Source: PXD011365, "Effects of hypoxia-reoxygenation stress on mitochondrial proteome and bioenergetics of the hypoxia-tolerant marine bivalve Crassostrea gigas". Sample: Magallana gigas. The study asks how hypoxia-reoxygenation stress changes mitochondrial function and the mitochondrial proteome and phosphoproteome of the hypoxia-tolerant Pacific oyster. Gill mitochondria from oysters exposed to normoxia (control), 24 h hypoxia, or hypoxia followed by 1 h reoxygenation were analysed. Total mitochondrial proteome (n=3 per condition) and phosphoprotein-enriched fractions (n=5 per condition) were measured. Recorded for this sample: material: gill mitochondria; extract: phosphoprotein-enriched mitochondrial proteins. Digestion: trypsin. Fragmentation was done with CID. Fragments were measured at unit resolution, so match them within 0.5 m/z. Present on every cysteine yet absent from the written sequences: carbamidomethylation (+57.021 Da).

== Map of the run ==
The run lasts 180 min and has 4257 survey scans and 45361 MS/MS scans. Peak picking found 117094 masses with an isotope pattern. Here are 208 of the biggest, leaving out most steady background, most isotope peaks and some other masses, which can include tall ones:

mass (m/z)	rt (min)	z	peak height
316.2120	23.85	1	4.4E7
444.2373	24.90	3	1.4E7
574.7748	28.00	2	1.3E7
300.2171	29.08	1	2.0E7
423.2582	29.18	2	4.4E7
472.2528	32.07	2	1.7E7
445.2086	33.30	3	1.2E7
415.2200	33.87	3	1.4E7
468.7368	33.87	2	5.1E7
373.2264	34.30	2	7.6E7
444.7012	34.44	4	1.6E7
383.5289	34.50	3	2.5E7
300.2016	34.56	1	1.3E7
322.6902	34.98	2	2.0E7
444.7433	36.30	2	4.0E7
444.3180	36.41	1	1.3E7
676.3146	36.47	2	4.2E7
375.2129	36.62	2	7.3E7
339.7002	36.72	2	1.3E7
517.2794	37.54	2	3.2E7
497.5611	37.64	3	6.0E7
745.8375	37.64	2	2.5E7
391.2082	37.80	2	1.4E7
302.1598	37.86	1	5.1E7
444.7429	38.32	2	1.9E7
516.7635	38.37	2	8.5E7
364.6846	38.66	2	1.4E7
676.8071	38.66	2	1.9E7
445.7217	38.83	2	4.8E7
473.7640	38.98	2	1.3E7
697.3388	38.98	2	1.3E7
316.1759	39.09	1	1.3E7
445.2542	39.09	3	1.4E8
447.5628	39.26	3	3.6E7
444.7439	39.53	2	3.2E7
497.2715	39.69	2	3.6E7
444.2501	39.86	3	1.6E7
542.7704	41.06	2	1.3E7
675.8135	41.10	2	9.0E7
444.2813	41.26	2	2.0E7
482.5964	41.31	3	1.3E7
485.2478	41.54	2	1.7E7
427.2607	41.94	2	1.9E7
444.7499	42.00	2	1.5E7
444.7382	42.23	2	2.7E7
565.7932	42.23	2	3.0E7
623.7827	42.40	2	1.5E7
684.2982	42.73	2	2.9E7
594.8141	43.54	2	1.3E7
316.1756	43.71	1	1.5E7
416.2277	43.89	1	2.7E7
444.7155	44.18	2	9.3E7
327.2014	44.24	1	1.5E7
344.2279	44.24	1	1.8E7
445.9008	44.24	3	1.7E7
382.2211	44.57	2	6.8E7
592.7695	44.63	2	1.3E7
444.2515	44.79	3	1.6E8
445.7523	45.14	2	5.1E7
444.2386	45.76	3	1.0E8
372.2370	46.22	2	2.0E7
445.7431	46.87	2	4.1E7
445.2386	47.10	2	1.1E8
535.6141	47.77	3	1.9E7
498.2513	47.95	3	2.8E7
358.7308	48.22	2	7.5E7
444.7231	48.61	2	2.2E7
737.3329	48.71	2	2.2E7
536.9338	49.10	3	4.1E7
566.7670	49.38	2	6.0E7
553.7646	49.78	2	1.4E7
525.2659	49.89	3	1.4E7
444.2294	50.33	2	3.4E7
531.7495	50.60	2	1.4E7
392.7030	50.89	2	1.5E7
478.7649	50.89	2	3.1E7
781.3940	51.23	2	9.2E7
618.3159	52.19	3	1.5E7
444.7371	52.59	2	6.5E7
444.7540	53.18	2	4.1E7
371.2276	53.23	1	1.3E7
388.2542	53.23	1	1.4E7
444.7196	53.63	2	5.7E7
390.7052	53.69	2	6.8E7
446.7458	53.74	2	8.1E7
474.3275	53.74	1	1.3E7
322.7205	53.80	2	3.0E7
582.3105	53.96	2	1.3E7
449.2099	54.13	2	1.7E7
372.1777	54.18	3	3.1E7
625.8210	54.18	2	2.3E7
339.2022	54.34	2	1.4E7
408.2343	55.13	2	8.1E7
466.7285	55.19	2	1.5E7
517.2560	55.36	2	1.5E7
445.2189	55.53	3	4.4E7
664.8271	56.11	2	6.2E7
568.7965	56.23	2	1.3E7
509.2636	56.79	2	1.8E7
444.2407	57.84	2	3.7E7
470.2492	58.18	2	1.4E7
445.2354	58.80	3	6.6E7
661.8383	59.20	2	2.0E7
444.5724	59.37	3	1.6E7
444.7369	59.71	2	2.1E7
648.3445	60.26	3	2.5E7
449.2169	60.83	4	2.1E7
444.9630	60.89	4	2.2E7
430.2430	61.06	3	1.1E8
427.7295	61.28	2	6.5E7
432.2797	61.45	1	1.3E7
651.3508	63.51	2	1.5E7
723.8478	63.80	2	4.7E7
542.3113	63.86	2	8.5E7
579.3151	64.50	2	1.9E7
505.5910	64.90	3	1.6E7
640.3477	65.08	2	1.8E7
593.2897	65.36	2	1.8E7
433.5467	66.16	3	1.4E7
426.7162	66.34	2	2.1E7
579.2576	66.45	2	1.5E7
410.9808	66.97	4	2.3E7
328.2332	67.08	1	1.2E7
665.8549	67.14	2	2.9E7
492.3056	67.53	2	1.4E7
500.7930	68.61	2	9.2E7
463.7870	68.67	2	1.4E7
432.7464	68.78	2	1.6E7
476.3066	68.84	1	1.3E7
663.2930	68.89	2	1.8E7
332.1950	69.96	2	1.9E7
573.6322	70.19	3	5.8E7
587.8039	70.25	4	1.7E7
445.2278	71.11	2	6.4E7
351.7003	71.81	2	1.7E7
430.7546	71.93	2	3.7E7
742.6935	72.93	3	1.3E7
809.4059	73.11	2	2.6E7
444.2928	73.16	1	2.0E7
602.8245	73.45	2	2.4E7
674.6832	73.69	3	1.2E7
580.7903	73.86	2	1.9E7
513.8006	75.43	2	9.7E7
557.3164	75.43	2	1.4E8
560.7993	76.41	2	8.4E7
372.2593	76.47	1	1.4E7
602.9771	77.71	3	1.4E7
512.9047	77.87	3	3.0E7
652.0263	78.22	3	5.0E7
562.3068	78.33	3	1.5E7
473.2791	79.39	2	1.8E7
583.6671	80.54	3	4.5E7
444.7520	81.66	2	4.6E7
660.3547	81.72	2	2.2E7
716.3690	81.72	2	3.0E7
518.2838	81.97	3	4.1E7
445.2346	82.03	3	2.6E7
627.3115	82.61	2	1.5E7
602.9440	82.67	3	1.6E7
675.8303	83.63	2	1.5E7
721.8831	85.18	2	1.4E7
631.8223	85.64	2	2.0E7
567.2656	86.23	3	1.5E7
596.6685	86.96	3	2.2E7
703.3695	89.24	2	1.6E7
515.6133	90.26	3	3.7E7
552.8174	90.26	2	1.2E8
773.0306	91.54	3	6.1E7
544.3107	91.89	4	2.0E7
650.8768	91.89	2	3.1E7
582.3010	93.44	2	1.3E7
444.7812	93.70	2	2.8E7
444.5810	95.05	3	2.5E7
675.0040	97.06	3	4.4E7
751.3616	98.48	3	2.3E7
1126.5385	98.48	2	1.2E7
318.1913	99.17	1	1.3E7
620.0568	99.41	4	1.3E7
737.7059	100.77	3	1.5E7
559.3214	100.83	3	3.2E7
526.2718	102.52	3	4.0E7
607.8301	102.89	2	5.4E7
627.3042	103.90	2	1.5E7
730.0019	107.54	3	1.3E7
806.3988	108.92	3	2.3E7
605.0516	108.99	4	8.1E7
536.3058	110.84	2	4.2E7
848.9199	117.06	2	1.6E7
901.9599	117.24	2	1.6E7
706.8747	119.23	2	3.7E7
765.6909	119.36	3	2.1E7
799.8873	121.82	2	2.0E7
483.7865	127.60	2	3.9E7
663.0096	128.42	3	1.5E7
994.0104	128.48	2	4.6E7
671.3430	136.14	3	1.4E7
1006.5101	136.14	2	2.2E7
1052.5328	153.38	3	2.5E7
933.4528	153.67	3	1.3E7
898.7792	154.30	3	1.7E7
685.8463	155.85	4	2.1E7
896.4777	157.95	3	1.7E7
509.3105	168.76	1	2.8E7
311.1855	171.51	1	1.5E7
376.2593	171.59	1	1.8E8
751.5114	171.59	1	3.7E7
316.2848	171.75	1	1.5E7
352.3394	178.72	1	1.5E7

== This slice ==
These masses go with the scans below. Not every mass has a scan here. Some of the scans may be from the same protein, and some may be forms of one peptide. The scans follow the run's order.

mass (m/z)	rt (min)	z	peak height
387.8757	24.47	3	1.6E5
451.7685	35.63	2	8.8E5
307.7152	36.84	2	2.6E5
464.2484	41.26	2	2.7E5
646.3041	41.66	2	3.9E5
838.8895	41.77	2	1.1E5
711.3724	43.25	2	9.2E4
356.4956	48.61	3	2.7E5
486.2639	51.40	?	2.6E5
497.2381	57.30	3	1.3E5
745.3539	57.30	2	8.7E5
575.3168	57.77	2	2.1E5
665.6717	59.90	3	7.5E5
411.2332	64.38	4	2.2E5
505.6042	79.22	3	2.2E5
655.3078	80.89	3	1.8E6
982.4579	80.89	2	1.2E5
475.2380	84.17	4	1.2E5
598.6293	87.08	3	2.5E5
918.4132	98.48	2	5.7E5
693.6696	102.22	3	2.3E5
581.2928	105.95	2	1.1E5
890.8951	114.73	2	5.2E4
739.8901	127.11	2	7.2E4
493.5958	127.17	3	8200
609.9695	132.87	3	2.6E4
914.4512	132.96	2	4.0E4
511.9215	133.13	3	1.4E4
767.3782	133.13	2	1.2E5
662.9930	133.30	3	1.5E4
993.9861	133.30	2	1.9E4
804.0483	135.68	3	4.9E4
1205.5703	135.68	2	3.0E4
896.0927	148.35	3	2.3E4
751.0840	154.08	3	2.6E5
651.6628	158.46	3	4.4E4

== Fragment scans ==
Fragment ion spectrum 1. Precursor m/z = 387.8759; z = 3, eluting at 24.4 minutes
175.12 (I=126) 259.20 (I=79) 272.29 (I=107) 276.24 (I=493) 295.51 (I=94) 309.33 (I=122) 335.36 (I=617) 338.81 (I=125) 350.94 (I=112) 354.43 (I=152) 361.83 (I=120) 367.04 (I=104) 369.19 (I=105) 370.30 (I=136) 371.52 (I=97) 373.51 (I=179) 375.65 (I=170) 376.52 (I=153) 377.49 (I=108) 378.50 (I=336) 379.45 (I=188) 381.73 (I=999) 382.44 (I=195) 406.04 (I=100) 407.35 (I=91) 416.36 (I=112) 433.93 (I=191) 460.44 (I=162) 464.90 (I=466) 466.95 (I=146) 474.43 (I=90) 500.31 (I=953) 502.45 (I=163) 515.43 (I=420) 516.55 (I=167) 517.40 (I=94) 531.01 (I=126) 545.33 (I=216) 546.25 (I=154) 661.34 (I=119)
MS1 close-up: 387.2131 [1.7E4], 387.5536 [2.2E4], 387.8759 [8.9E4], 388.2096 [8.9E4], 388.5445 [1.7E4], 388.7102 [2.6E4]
Marked peaks: none made
Possible peptides: unassigned

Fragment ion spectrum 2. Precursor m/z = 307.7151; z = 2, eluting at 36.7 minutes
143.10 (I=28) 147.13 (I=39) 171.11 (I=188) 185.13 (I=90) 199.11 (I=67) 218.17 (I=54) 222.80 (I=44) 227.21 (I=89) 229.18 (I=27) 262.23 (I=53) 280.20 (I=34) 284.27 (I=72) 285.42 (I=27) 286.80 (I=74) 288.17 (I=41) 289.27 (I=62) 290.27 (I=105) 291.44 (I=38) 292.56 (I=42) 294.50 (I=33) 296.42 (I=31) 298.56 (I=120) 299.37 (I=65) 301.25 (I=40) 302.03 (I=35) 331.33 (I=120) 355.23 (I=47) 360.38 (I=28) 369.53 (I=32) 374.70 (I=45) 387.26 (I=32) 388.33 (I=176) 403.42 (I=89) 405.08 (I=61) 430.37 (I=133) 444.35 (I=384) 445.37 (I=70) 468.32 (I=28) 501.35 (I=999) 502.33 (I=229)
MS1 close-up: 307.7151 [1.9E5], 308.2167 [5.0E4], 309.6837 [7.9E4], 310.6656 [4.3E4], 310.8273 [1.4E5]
Marked peaks: none made
Possible peptides: no peptide assigned

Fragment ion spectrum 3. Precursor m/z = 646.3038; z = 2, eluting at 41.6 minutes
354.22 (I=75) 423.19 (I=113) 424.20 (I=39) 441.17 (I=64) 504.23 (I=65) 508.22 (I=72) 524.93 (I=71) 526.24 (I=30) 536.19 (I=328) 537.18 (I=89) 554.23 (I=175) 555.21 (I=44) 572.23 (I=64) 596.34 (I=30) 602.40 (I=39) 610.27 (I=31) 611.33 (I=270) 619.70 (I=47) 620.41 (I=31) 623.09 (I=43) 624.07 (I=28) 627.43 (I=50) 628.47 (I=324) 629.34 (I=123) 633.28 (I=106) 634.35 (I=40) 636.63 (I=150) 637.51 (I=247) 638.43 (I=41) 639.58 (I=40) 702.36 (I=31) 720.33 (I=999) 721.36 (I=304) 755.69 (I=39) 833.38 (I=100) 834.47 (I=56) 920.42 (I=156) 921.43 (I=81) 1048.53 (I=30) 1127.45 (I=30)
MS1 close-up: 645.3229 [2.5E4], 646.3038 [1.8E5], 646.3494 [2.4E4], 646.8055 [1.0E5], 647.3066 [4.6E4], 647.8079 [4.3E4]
Marked peaks: 504.23 y4, 633.28 y5, 720.33 y6, 833.38 y7, 920.42 y8, 1048.53 y9, 524.93 y9^2, 572.23 b5, 702.36 y6-H2O, 354.22 b3-H2O, 441.17 b4-H2O, 554.23 b5-H2O, 1127.45 b10-H2O, 637.51 parent-H2O^2, 634.35 y5 M+1, 721.36 y6 M+1, 834.47 y7 M+1, 921.43 y8 M+1
Possible peptides: {"ENQSISEDEIK": "99%"}
Protein: Medium-chain acyl-CoA ligase ACSF2, mitochondrial (CGI_10015331, K1R4C4, Magallana gigas)

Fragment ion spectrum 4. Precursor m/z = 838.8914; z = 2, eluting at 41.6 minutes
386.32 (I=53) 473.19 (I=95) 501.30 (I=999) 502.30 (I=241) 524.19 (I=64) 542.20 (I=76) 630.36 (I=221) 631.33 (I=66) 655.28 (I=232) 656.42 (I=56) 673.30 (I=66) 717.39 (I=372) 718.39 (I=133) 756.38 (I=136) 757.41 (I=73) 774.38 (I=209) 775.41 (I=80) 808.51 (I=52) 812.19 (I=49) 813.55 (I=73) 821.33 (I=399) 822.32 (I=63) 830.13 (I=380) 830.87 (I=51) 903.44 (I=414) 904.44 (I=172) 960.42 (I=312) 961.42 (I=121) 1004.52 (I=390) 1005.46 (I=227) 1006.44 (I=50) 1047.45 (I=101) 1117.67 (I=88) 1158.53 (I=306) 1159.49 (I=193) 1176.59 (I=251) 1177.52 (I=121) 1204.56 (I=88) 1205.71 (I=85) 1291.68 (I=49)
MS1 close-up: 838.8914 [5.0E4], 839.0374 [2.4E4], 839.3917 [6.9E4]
Marked peaks: none made
Possible peptides: no confident match

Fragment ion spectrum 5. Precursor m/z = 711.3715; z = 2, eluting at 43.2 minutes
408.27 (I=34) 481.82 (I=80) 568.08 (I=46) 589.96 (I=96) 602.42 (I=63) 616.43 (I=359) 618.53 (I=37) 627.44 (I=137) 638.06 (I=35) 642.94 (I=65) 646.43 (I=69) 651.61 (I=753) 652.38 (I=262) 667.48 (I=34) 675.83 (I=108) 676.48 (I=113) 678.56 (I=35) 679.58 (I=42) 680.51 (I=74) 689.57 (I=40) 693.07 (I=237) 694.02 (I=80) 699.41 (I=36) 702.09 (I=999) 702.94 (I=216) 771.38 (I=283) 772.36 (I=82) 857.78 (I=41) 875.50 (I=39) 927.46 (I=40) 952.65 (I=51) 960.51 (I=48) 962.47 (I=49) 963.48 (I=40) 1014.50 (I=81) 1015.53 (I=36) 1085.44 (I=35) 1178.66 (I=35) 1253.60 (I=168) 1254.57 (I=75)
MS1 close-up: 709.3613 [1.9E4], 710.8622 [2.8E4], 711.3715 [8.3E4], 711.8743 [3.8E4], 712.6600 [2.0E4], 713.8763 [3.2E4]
Marked peaks: 771.38 y8, 927.46 y9, 1014.50 y10, 1085.44 y11, 1253.60 y13, 627.44 y13^2, 675.83 y14^2, 408.27 b5, 960.51 b10, 616.43 b13^2, 702.09 parent-H2O^2, 772.36 y8 M+1, 1015.53 y10 M+1, 1254.57 y13 M+1
Possible peptides: {"APPAASRPPDTGLAT": "99%"}
Protein: Catenin delta-2 (A0A8W8MZF1, Magallana gigas)

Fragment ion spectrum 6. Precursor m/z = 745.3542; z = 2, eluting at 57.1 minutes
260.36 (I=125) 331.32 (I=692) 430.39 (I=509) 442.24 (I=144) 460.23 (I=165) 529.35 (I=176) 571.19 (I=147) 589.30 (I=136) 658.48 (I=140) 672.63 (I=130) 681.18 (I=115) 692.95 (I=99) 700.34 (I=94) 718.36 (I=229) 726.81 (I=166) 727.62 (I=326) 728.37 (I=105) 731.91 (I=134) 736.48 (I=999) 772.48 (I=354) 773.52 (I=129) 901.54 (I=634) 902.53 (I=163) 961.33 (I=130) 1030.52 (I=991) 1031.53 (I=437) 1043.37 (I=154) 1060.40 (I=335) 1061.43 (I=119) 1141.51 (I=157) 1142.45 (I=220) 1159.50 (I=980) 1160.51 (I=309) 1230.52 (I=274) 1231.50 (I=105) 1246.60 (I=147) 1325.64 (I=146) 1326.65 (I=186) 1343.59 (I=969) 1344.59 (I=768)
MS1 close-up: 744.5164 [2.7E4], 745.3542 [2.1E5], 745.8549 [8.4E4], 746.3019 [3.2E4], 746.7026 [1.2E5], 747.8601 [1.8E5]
Marked peaks: 260.36 y2, 331.32 y3, 430.39 y4, 529.35 y5, 658.48 y6, 772.48 y7, 901.54 y8, 1030.52 y9, 1246.60 y11, 460.23 b5, 589.30 b6, 718.36 b7, 961.33 b9, 1060.40 b10, 1230.52 b12, 1343.59 b13, 571.19 b6-H2O, 700.34 b7-H2O, 1043.37 b10-NH3, 1141.51 b11-H2O, 1142.45 b11-NH3, 1325.64 b13-H2O, 1326.65 b13-NH3, 442.24 b5-H2O or y8-H2O^2, 1159.50 b11 or y10, 736.48 parent-H2O^2, 773.52 y7 M+1, 902.53 y8 M+1, 1031.53 y9 M+1, 1061.43 b10 M+1, 1231.50 b12 M+1, 1344.59 b13 M+1
Possible peptides: {"GADSEEQ[+0.9840]NEVVAIK": "90%", "GADSEEQN[+0.9840]EVVAIK": "10%"}
The site of the modification is ambiguous.
Protein: Hepatocyte growth factor receptor (A0A8W8LLR9, Magallana gigas)

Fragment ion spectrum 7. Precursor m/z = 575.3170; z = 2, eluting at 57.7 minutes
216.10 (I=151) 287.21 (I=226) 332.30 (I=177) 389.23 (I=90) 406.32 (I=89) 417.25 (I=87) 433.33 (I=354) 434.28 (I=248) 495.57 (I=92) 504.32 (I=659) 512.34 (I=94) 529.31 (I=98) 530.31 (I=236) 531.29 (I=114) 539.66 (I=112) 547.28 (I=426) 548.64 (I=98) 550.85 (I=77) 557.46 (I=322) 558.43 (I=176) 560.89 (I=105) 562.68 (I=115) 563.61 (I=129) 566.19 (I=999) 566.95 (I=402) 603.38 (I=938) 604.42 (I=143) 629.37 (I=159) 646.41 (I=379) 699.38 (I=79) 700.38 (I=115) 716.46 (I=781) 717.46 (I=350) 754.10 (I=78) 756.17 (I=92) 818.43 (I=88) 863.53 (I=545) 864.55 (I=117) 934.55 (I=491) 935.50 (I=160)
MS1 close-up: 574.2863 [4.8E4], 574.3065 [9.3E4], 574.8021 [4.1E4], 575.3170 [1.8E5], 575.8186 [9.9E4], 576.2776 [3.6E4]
Marked peaks: 332.30 y3, 433.33 y4, 504.32 y5, 603.38 y6, 716.46 y7, 863.53 y8, 934.55 y9, 216.10 b2, 287.21 b3, 434.28 b4, 547.28 b5, 646.41 b6, 818.43 b8, 417.25 b4-NH3, 529.31 b5-H2O, 530.31 b5-NH3, 629.37 b6-NH3, 700.38 b7-NH3, 406.32 a4, 566.19 parent-H2O^2, 604.42 y6 M+1, 864.55 y8 M+1, 935.50 y9 M+1
Possible peptides: {"TNAFLVATNAK": "99%"}
Protein: Phosphodiesterase (A0A8W8J5M3, Magallana gigas)

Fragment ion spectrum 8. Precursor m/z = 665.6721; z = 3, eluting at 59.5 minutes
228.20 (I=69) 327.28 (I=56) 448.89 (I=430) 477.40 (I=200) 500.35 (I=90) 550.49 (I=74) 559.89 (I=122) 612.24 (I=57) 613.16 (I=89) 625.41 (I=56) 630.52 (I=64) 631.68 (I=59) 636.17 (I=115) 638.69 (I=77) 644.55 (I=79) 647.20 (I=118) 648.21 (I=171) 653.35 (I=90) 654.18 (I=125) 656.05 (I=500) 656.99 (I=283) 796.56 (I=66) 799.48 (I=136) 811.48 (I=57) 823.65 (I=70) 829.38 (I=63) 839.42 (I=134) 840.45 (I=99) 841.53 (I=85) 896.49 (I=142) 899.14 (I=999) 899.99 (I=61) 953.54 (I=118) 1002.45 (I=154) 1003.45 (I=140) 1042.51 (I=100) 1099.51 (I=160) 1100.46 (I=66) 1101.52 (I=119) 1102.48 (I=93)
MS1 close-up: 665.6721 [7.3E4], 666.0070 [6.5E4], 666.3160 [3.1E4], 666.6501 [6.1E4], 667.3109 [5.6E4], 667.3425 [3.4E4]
Marked peaks: 799.48 y7, 896.49 y8, 448.89 y8^2, 953.54 y9, 477.40 y9^2, 899.14 y16^2, 1042.51 b9, 1099.51 b10, 550.49 b10^2, 647.20 b12^2, 796.56 b15^2, 500.35 y4-NH3, 1100.46 b10 M+1
Possible peptides: {"VVDDEKQDLGPPNALEQK": "90%"}
Protein: a variant or close relative of Uncharacterized protein (A0A8W8L151, Magallana gigas)

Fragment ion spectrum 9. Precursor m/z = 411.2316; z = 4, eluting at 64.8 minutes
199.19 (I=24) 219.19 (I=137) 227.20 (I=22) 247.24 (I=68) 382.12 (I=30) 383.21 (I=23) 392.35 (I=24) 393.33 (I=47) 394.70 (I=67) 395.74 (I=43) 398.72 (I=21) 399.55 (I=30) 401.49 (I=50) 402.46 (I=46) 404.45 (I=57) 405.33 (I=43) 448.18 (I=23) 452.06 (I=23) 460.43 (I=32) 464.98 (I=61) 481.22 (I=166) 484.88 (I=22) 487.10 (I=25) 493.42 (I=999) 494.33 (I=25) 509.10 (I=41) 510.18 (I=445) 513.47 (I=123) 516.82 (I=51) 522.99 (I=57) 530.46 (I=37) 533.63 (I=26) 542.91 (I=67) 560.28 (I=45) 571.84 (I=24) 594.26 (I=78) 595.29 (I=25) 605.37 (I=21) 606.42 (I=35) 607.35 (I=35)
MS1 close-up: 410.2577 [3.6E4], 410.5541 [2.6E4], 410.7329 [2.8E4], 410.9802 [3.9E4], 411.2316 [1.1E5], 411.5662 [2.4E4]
Marked peaks: none made
Possible peptides: unknown

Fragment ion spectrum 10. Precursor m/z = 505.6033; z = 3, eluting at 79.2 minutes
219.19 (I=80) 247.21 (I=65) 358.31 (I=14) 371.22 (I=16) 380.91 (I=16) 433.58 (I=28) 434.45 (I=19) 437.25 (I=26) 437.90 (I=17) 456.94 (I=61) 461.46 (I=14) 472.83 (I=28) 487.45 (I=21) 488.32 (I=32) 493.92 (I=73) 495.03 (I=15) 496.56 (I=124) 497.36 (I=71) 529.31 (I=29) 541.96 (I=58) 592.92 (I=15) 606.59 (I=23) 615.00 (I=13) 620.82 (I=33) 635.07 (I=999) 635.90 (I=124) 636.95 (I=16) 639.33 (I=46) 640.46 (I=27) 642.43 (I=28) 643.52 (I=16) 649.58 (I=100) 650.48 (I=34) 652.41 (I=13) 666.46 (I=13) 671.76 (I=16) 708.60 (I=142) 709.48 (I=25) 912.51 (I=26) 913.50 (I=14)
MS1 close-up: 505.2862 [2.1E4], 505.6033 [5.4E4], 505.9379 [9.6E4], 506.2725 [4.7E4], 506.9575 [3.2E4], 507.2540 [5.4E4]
Marked peaks: 912.51 y8, 456.94 y8^2, 541.96 y10^2, 606.59 y11^2, 635.07 y12^2, 708.60 y13^2, 472.83 y13^3, 247.21 b2, 219.19 a2, 913.50 y8 M+1
Possible peptides: {"VFGEAVPAHDVVFK": "70%"}
Protein: Uncharacterized protein (A0A8W8MG40, Magallana gigas), if the peptide is right

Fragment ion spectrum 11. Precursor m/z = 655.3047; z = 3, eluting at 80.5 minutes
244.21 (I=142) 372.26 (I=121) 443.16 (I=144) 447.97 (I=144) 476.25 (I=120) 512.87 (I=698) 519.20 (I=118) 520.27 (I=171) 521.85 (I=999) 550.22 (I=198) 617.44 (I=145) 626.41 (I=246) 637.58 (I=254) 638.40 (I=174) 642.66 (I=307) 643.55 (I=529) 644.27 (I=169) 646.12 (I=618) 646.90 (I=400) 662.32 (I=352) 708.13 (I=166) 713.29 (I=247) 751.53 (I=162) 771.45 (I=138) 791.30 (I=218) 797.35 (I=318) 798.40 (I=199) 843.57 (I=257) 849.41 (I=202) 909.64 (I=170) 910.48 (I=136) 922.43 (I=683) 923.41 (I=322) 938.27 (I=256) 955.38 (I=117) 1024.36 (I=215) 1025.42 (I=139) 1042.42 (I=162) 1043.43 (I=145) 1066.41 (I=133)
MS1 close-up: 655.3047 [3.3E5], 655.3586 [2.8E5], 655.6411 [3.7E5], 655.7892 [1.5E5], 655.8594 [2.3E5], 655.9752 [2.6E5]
Marked peaks: 550.22 y5, 713.29 y6, 1042.42 y9, 521.85 y9^2, 662.32 b5, 922.43 b7, 626.41 b10^2, 751.53 b12^2, 512.87 y9-H2O^2, 644.27 b5-H2O, 617.44 b10-H2O^2, 843.57 b14-H2O^2, 708.13 b11^2 or y12^2, 909.64 b15^2 or y15-H2O^2, 923.41 b7 M+1
Possible peptides: {"KQYEIPYPTMYSSDNK": "90%"}
Protein: Glutathione S-transferase 3, mitochondrial (A0A8W8KKF6, Magallana gigas)

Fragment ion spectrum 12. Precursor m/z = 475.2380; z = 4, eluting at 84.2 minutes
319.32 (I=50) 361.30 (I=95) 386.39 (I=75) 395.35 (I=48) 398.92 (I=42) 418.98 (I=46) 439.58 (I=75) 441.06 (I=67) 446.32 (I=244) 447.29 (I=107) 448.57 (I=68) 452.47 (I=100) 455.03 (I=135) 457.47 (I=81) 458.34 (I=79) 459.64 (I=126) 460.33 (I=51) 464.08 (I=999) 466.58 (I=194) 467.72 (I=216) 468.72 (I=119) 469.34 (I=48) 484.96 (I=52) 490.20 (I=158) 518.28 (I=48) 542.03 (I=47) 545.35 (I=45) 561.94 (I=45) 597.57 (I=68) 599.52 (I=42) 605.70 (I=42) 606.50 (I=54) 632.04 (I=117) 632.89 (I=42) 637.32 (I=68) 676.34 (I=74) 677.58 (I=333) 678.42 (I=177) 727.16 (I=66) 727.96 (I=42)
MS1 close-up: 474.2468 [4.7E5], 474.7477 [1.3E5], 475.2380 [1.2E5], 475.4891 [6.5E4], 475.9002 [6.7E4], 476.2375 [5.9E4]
Marked peaks: 446.32 y4, 545.35 y5, 467.72 y8^2, 677.58 b12^2
Possible peptides: {"ADHDGKLEVLDCVVEAK": "90%"}
Protein: Uncharacterized protein (A0A8W8L151, Magallana gigas)

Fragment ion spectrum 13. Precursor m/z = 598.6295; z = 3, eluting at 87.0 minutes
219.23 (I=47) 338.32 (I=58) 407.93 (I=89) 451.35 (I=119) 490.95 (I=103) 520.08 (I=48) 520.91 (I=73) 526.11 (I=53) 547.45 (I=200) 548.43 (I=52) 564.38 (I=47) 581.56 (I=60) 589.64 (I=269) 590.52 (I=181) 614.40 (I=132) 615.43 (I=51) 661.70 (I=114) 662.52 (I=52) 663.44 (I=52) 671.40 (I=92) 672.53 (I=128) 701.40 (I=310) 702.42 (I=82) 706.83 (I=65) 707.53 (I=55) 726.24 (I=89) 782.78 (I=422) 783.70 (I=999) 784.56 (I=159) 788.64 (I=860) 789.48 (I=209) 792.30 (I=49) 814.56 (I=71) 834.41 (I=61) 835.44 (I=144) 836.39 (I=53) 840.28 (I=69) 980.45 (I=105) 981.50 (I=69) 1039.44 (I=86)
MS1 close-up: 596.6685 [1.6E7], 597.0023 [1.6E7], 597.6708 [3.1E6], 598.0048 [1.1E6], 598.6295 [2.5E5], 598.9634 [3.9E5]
Marked peaks: 338.32 y2, 451.35 y3, 614.40 y4, 701.40 y5, 814.56 y6, 407.93 y6^2, 520.91 y8^2, 706.83 y11^2, 788.64 y12^2, 526.11 y12^3, 219.23 b2, 980.45 b8, 490.95 b8^2, 547.45 b9^2, 672.53 b11^2, 834.41 b7-NH3, 663.44 b11-H2O^2, 615.43 y4 M+1, 702.42 y5 M+1, 981.50 b8 M+1
Possible peptides: {"FAYEKDPEISYIYR": "99%"}
Protein: Hepatocyte growth factor receptor (A0A8W8LLR9, Magallana gigas)

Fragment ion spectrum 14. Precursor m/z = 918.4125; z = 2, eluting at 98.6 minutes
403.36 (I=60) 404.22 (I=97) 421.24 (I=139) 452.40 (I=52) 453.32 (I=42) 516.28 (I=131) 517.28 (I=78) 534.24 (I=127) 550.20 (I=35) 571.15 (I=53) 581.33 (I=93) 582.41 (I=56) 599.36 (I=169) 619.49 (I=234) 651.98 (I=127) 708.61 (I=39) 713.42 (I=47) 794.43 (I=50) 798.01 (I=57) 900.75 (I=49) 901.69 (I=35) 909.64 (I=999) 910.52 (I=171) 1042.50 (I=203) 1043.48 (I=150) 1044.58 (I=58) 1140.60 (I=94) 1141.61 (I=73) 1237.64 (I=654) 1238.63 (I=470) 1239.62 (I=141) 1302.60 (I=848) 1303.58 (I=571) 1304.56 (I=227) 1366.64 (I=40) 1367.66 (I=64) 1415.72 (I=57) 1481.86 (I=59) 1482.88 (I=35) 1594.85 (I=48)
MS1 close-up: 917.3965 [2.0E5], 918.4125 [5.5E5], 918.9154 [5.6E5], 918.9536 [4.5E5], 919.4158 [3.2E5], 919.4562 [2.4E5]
Relative to scan 11, this peptide measures about 128.08 Da lighter. Recurring here: that scan's y5, y6 and y9. Moved by the same mass: that scan's b5 to 534.24 (b4 here), b7 to 794.43 (b6 here).
Marked peaks: 550.20 y5, 713.42 y6, 1042.50 y9, 1302.60 y11, 651.98 y11^2, 1415.72 y12, 708.61 y12^2, 421.24 b3, 534.24 b4, 794.43 b6, 403.36 b3-H2O, 404.22 b3-NH3, 516.28 b4-H2O, 909.64 parent-H2O^2, 1043.48 y9 M+1, 1303.58 y11 M+1
Possible peptides: {"QYEIPYPTMYSSDNK": "90%"}
Protein: Glutathione S-transferase 3, mitochondrial (A0A8W8KKF6, Magallana gigas)

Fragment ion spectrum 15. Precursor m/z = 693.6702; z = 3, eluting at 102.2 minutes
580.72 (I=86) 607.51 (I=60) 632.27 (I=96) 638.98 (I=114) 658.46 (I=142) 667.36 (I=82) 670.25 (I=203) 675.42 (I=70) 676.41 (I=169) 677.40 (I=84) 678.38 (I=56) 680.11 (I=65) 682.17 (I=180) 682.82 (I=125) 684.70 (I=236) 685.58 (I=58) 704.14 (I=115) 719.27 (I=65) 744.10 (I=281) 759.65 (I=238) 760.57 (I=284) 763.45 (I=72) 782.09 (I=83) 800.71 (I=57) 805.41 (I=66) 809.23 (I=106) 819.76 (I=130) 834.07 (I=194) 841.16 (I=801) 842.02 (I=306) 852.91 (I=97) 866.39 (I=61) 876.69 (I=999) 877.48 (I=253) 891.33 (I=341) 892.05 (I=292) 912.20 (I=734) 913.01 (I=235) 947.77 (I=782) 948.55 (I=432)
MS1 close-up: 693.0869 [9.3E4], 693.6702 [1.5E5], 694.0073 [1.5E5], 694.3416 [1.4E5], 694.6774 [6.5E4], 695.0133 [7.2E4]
Marked peaks: 719.27 y6, 866.39 y7, 638.98 y10^2, 759.65 y12^2, 841.16 y13^2, 876.69 y14^2, 912.20 y15^2, 947.77 y16^2, 632.27 y16^3, 670.25 y17^3, 675.42 b7, 607.51 b11^2, 852.91 b15^2
Possible peptides: {"ANAAAYLQHLCFTDQDIK": "99%"}
Protein: Catenin delta-2 (A0A8W8MZF1, Magallana gigas)

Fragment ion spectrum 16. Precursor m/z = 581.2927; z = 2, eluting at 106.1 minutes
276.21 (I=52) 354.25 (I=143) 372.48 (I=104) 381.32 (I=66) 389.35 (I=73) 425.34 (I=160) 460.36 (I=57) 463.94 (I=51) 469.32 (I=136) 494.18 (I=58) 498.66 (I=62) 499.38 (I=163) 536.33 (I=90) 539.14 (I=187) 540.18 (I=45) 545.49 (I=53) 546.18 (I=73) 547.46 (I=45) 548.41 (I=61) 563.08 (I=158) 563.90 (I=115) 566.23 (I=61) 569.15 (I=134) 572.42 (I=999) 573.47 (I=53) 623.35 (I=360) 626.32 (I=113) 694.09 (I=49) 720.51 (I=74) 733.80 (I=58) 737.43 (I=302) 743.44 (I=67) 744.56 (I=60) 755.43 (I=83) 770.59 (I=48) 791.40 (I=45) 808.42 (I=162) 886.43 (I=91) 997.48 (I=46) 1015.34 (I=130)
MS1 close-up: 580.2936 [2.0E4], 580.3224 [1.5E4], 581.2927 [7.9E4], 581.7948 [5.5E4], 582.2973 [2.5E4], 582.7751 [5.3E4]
Marked peaks: 276.21 y2, 389.35 y3, 536.33 y4, 623.35 y5, 737.43 y6, 808.42 y7, 469.32 y8^2, 354.25 b3, 425.34 b4, 539.14 b5, 626.32 b6, 886.43 b8, 791.40 y7-NH3, 755.43 b7-H2O, 997.48 b9-H2O, 572.42 parent-H2O^2, 540.18 b5 M+1
Possible peptides: {"[-17.0265]-QLEANSFLEK": "99%"}
Protein: Proteasome subunit alpha type (A0A8W8I055, Magallana gigas)

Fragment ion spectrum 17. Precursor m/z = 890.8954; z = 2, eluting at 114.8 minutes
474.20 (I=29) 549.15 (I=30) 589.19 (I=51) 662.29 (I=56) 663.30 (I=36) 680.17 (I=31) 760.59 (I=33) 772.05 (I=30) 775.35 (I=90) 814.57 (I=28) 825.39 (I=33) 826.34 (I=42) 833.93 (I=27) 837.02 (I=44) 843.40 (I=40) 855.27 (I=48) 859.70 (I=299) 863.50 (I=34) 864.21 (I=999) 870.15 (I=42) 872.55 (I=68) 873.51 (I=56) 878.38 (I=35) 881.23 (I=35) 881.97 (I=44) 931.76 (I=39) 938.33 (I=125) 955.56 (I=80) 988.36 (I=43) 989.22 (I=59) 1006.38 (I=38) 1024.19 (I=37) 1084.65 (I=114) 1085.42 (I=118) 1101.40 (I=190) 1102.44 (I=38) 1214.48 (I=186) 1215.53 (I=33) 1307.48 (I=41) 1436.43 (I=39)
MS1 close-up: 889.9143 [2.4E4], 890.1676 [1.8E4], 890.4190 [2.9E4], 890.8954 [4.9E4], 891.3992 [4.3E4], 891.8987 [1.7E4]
Marked peaks: 474.20 y4, 589.19 y5, 775.35 y6, 938.33 y7, 1101.40 y8, 1214.48 y9, 680.17 b6, 843.40 b7, 1006.38 b8, 1307.48 b10, 1436.43 b11, 549.15 b5-H2O, 662.29 b6-H2O, 825.39 b7-H2O, 826.34 b7-NH3, 988.36 b8-H2O, 881.97 parent-H2O^2, 1102.44 y8 M+1, 1215.53 y9 M+1
Possible peptides: {"GYNTMLYYWDEPTK": "99%"}
Protein: Medium-chain acyl-CoA ligase ACSF2, mitochondrial (CGI_10015331, K1R4C4, Magallana gigas)

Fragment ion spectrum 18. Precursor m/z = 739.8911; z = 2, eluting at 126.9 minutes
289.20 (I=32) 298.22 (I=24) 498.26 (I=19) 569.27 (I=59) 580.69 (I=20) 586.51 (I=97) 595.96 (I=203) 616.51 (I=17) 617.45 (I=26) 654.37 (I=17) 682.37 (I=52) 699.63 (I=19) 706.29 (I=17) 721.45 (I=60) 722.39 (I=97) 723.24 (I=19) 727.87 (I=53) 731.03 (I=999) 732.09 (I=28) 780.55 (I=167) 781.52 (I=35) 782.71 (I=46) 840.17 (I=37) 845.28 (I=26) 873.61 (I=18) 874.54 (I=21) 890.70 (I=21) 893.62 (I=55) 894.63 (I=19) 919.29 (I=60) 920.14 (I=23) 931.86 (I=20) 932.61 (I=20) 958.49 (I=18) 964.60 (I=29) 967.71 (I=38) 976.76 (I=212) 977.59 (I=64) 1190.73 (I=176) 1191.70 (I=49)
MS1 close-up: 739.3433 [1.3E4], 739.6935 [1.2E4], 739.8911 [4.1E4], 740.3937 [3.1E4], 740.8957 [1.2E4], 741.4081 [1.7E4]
Marked peaks: 617.45 y5, 780.55 y6, 893.62 y7, 964.60 y8, 1190.73 y10, 595.96 y10^2, 289.20 b2, 498.26 b4-NH3, 569.27 b5-NH3, 682.37 b6-NH3, 958.49 b8-NH3, 731.03 parent-H2O^2, 781.52 y6 M+1, 894.63 y7 M+1
Possible peptides: {"QCPEAIYLLMLK": "90%"}
Protein: Hepatocyte growth factor receptor (A0A8W8LLR9, Magallana gigas)

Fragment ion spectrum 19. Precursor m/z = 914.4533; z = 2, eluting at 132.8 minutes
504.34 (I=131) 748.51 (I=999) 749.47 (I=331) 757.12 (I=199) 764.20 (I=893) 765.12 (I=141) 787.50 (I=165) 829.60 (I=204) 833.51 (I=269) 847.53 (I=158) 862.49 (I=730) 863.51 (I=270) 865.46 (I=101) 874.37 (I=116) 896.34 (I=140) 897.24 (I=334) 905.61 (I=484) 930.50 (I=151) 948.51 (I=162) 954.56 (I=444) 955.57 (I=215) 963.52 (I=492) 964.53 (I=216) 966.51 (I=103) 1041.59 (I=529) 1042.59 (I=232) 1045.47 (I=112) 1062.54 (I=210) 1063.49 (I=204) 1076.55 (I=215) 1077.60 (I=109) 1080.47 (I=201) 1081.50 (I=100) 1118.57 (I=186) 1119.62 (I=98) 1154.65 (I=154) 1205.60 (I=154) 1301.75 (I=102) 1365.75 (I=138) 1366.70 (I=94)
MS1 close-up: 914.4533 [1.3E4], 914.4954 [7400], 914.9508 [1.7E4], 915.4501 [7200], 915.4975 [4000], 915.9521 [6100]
Marked peaks: 504.34 y5, 748.51 y7, 862.49 y8, 963.52 y9, 1076.55 y10, 1205.60 y11, 1365.75 y12, 757.12 y13^2, 865.46 b7, 966.51 b8, 1080.47 b9, 847.53 b7-H2O, 948.51 b8-H2O, 1062.54 b9-H2O, 905.61 parent-H2O^2, 749.47 y7 M+1, 863.51 y8 M+1, 964.53 y9 M+1, 1077.60 y10 M+1, 1081.50 b9 M+1, 1366.70 y12 M+1
Possible peptides: {"TTIFCELTNPFGNSVK": "99%"}
Protein: Uncharacterized protein (A0A8W8MG40, Magallana gigas)

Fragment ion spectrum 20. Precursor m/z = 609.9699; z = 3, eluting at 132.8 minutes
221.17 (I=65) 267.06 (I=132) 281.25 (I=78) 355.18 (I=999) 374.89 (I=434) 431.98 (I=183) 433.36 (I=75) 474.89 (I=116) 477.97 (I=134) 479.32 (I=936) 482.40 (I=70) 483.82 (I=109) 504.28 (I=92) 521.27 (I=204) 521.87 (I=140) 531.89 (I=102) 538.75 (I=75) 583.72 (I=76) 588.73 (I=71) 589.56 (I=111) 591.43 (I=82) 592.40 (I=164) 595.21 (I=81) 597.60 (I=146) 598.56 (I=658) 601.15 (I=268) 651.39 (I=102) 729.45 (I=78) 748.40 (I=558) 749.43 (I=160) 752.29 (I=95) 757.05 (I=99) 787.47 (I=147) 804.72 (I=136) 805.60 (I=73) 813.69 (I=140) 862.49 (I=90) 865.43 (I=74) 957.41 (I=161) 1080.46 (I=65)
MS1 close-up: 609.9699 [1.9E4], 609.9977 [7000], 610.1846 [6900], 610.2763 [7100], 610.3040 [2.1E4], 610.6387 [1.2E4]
The same neutral mass as scan 19, at another charge and at about the same time. Shared peaks include that scan's b7, b9, y5, y7, y8 and y13^2.
Marked peaks: 504.28 y5, 651.39 y6, 748.40 y7, 374.89 y7^2, 862.49 y8, 431.98 y8^2, 482.40 y9^2, 538.75 y10^2, 757.05 y13^2, 813.69 y14^2, 752.29 b6, 865.43 b7, 433.36 b7^2, 483.82 b8^2, 1080.46 b9, 589.56 b10^2, 474.89 b8-H2O^2, 531.89 b9-H2O^2, 595.21 a5 or y11-NH3^2, 749.43 y7 M+1
Possible peptides: {"TTIFCELTNPFGNSVK": "99%"}
Protein: Uncharacterized protein (A0A8W8MG40, Magallana gigas)

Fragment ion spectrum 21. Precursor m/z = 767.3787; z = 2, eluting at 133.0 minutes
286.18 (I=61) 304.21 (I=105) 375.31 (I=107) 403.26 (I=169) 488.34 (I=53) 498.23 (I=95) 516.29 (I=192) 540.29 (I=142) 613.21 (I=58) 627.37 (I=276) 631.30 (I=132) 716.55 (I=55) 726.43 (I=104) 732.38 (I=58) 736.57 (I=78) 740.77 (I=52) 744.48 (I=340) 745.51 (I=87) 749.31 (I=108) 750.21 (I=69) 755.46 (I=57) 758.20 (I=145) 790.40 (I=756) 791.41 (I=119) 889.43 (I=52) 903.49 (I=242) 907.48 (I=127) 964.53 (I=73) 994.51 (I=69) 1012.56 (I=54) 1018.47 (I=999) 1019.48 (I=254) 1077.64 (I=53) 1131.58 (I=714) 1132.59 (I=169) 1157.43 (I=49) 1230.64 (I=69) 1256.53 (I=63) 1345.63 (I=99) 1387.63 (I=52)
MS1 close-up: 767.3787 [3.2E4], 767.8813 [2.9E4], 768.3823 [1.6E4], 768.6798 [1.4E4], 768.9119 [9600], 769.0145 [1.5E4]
Marked peaks: 540.29 y4, 627.37 y5, 790.40 y6, 903.49 y7, 1018.47 y8, 1131.58 y9, 1230.64 y10, 1345.63 y11, 304.21 b3, 403.26 b4, 516.29 b5, 631.30 b6, 744.48 b7, 907.48 b8, 994.51 b9, 1157.43 b10, 1256.53 b11, 1387.63 b12, 286.18 b3-H2O, 498.23 b5-H2O, 613.21 b6-H2O, 726.43 b7-H2O, 889.43 b8-H2O, 375.31 a4, 488.34 a5, 758.20 parent-H2O^2, 745.51 b7 M+1, 791.41 y6 M+1, 1019.48 y8 M+1, 1132.59 y9 M+1
Possible peptides: {"TSDVIDIYSYVMK": "99%"}
Protein: Protein-tyrosine-phosphatase (A0A8W8J3A0, Magallana gigas)

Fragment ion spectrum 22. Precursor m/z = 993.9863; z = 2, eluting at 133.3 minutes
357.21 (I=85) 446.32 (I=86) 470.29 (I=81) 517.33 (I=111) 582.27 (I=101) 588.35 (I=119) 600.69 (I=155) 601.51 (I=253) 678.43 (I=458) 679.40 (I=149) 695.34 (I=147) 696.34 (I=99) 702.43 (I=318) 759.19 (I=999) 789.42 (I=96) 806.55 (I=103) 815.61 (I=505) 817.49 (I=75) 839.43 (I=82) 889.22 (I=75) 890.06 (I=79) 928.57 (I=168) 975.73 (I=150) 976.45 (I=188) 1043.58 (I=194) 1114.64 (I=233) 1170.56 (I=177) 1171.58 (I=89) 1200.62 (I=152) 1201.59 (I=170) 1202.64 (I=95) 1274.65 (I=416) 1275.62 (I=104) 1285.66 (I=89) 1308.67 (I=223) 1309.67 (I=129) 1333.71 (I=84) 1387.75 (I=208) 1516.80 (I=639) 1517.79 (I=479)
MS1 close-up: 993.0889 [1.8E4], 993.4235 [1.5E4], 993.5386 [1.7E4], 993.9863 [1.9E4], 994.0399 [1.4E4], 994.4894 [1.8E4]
Marked peaks: 446.32 y4, 517.33 y5, 588.35 y6, 702.43 y7, 928.57 y9, 1043.58 y10, 1114.64 y11, 1274.65 y12, 1387.75 y13, 1285.66 b11, 806.55 y15-H2O^2, 582.27 b5-H2O, 695.34 b6-H2O, 815.61 y8 or y15^2, 1275.62 y12 M+1
Possible peptides: {"ENNNQLCADLLNAALTGR": "99%"}
Protein: Arf-GAP with SH3 domain, ANK repeat and PH domain-containing protein 2 (A0A8W8N7K9, Magallana gigas)

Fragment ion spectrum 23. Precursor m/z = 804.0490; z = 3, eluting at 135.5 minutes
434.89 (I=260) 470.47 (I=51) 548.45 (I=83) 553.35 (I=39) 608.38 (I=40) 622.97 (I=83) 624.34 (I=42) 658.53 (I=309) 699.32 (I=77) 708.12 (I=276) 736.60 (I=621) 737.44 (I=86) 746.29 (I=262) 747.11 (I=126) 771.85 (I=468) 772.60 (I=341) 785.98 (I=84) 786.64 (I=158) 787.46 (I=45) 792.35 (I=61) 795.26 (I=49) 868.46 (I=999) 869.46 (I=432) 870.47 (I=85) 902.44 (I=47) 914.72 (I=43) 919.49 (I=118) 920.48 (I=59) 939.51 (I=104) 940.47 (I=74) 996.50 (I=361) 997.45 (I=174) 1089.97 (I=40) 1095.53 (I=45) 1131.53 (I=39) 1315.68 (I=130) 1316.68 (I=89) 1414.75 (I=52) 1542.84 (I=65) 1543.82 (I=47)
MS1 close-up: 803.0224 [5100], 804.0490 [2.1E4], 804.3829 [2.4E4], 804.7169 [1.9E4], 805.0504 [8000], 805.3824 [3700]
Marked peaks: 608.38 y5, 868.46 y7, 434.89 y7^2, 939.51 y8, 470.47 y8^2, 996.50 y9, 1095.53 y10, 548.45 y10^2, 746.29 y14^2, 699.32 b7, 919.49 b9, 1131.53 b11, 622.97 b12^2, 1315.68 b13, 658.53 b13^2, 1414.75 b14, 708.12 b14^2, 736.60 b15^2, 1542.84 b16, 771.85 b16^2, 1089.97 b21^2, 902.44 b9-NH3, 869.46 y7 M+1, 920.48 b9 M+1, 940.47 y8 M+1, 997.45 y9 M+1, 1316.68 b13 M+1, 1543.82 b16 M+1
Possible peptides: {"AGDLNLDGYPDLAVGAPYDNFGR": "90%"}
Protein: Uncharacterized protein (A0A8W8MG40, Magallana gigas)

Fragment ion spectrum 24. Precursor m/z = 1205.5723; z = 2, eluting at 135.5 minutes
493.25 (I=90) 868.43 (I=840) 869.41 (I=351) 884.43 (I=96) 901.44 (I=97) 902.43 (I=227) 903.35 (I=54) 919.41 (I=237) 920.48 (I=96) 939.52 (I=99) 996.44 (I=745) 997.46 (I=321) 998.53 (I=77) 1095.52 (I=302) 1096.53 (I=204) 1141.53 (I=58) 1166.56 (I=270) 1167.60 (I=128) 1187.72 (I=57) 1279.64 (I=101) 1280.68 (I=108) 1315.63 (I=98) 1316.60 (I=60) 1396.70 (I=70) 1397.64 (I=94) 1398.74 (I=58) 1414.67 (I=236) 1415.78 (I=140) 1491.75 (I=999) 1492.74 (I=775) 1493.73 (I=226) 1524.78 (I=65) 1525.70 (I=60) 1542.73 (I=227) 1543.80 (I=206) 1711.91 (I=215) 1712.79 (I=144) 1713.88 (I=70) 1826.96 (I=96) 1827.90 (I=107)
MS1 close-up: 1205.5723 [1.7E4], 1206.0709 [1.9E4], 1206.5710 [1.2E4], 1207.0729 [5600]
The same neutral mass as scan 23, at another charge and at about the same time. Recurring here: scan 23's b9, b13, b14, b16, y7, y8, y9 and y10.
Marked peaks: 493.25 y4, 868.43 y7, 939.52 y8, 996.44 y9, 1095.52 y10, 1166.56 y11, 1279.64 y12, 1491.75 y14, 1711.91 y16, 1826.96 y17, 1141.53 y21^2, 919.41 b9, 1315.63 b13, 1414.67 b14, 1542.73 b16, 901.44 b9-H2O, 902.43 b9-NH3, 1396.70 b14-H2O, 1397.64 b14-NH3, 1524.78 b16-H2O, 869.41 y7 M+1, 903.35 b9-NH3 M+1, 920.48 b9 M+1, 997.46 y9 M+1, 1096.53 y10 M+1, 1167.60 y11 M+1, 1316.60 b13 M+1, 1398.74 b14-NH3 M+1, 1415.78 b14 M+1, 1492.74 y14 M+1, 1543.80 b16 M+1, 1712.79 y16 M+1, 1827.90 y17 M+1
Possible peptides: {"AGDLNLDGYPDLAVGAPYDNFGR": "99%"}
Protein: Uncharacterized protein (A0A8W8MG40, Magallana gigas)

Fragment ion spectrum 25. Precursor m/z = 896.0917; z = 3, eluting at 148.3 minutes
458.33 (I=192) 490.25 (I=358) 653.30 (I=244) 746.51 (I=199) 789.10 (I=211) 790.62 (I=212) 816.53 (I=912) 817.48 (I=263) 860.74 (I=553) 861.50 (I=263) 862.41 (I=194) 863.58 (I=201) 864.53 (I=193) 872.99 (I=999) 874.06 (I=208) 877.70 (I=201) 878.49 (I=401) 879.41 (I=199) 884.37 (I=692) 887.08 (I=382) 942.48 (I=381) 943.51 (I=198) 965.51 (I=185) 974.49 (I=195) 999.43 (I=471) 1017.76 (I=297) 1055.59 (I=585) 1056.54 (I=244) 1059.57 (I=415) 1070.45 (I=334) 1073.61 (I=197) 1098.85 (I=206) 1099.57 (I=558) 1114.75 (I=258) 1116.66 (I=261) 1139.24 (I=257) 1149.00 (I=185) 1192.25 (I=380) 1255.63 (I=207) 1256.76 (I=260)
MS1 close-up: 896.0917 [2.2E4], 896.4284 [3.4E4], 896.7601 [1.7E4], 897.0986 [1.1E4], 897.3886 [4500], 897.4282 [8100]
Marked peaks: 490.25 y3, 653.30 y4, 884.37 y6, 999.43 y7, 1070.45 y8, 1255.63 y11, 816.53 y15^2, 872.99 y16^2, 1059.57 y19^2, 1116.66 y20^2, 942.48 b8, 1055.59 b9, 1017.76 b20^2, 1192.25 b22^2, 1256.76 b23^2, 943.51 b8 M+1, 1056.54 b9 M+1
Possible peptides: {"VIEINPYLLGTM[+15.9949]AGGAADCAYWER": "90%"}
Protein: Proteasome subunit beta (A0A8W8K5U1, Magallana gigas)

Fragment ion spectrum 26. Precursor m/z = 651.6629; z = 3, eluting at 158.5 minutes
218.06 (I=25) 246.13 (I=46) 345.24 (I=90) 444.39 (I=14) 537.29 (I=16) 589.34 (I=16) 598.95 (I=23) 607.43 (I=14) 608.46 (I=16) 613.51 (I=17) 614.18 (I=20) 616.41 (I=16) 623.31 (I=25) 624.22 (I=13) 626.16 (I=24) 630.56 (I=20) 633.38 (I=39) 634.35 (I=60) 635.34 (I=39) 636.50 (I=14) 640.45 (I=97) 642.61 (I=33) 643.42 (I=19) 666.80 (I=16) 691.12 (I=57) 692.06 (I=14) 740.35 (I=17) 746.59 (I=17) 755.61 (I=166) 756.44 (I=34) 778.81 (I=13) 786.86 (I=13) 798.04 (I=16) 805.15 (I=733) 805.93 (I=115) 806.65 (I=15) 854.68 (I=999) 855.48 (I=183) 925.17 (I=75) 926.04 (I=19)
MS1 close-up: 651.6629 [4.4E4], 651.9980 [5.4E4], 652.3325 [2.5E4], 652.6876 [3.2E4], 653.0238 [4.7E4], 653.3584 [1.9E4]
Marked peaks: 598.95 y10^2, 691.12 y12^2, 805.15 y14^2, 854.68 y15^2, 246.13 b2, 345.24 b3, 626.16 b6-H2O, 218.06 a2, 755.61 y13^2 or b13^2
Possible peptides: {"NMVVEALEEVEEHLGVR": "90%"}
Protein: sn-1-specific diacylglycerol lipase ABHD11 (A0A8W8KBX0, Magallana gigas)

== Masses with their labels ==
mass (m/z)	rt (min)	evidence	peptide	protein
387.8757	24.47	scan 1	unassigned	-
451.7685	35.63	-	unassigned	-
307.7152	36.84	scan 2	unassigned	-
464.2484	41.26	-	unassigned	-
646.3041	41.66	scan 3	ENQSISEDEIK	Medium-chain acyl-CoA ligase ACSF2, mitochondrial (K1R4C4)
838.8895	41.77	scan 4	unassigned	-
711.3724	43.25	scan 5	APPAASRPPDTGLAT	Catenin delta-2 (A0A8W8MZF1)
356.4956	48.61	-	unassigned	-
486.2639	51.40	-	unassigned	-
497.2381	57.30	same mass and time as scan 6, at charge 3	GADSEEQ[+0.9840]NEVVAIK (site uncertain)	Hepatocyte growth factor receptor (A0A8W8LLR9)
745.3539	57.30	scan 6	GADSEEQ[+0.9840]NEVVAIK (site uncertain)	Hepatocyte growth factor receptor (A0A8W8LLR9)
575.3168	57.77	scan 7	TNAFLVATNAK	Phosphodiesterase (A0A8W8J5M3)
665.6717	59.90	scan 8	VVDDEKQDLGPPNALEQK	a variant or close relative of Uncharacterized protein (A0A8W8L151)
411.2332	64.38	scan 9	unassigned	-
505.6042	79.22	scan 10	VFGEAVPAHDVVFK (uncertain)	Uncharacterized protein (A0A8W8MG40), if the peptide is right
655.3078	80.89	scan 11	KQYEIPYPTMYSSDNK	Glutathione S-transferase 3, mitochondrial (A0A8W8KKF6)
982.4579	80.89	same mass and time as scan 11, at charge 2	KQYEIPYPTMYSSDNK	Glutathione S-transferase 3, mitochondrial (A0A8W8KKF6)
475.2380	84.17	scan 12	ADHDGKLEVLDCVVEAK	Uncharacterized protein (A0A8W8L151)
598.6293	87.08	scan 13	FAYEKDPEISYIYR	Hepatocyte growth factor receptor (A0A8W8LLR9)
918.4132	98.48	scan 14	QYEIPYPTMYSSDNK	Glutathione S-transferase 3, mitochondrial (A0A8W8KKF6)
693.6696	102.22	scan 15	ANAAAYLQHLCFTDQDIK	Catenin delta-2 (A0A8W8MZF1)
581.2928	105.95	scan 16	[-17.0265]-QLEANSFLEK	Proteasome subunit alpha type (A0A8W8I055)
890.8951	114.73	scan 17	GYNTMLYYWDEPTK	Medium-chain acyl-CoA ligase ACSF2, mitochondrial (K1R4C4)
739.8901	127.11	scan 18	QCPEAIYLLMLK	Hepatocyte growth factor receptor (A0A8W8LLR9)
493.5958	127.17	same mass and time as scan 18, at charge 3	QCPEAIYLLMLK	Hepatocyte growth factor receptor (A0A8W8LLR9)
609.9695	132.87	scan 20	TTIFCELTNPFGNSVK	Uncharacterized protein (A0A8W8MG40)
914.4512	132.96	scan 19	TTIFCELTNPFGNSVK	Uncharacterized protein (A0A8W8MG40)
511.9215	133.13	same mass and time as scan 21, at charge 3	TSDVIDIYSYVMK	Protein-tyrosine-phosphatase (A0A8W8J3A0)
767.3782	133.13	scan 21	TSDVIDIYSYVMK	Protein-tyrosine-phosphatase (A0A8W8J3A0)
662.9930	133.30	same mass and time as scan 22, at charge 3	ENNNQLCADLLNAALTGR	Arf-GAP with SH3 domain, ANK repeat and PH domain-containing protein 2 (A0A8W8N7K9)
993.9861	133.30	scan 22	ENNNQLCADLLNAALTGR	Arf-GAP with SH3 domain, ANK repeat and PH domain-containing protein 2 (A0A8W8N7K9)
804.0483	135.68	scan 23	AGDLNLDGYPDLAVGAPYDNFGR	Uncharacterized protein (A0A8W8MG40)
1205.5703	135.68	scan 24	AGDLNLDGYPDLAVGAPYDNFGR	Uncharacterized protein (A0A8W8MG40)
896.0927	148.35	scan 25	VIEINPYLLGTM[+15.9949]AGGAADCAYWER	Proteasome subunit beta (A0A8W8K5U1)
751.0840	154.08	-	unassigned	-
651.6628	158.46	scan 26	NMVVEALEEVEEHLGVR	sn-1-specific diacylglycerol lipase ABHD11 (A0A8W8KBX0)

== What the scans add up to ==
- Scans 3 and 17: 2 peptides of Medium-chain acyl-CoA ligase ACSF2, mitochondrial (CGI_10015331, K1R4C4, Magallana gigas). These scans cover residues 450-463 and 545-555 of its 606 residues.
- Scans 5 and 15: 2 peptides of Catenin delta-2 (A0A8W8MZF1, Magallana gigas). These scans cover residues 677-694 and 1146-1160 of its 1312 residues.
- Scans 6, 13 and 18: 3 peptides of Hepatocyte growth factor receptor (A0A8W8LLR9, Magallana gigas). These scans cover residues 956-969, 1295-1308 and 1507-1518 of its 1570 residues.
- Scans 8 and 12: 2 peptides of Uncharacterized protein (A0A8W8L151, Magallana gigas) or of its close relatives.
- Scans 11 and 14: 2 peptides of Glutathione S-transferase 3, mitochondrial (A0A8W8KKF6, Magallana gigas). These scans cover residues 41-56 of its 146 residues.
- Scans 19, 20, 23 and 24: 2 peptides of Uncharacterized protein (A0A8W8MG40, Magallana gigas). These scans cover residues 346-368 and 694-709 of its 1073 residues. Scan 10 may belong here too.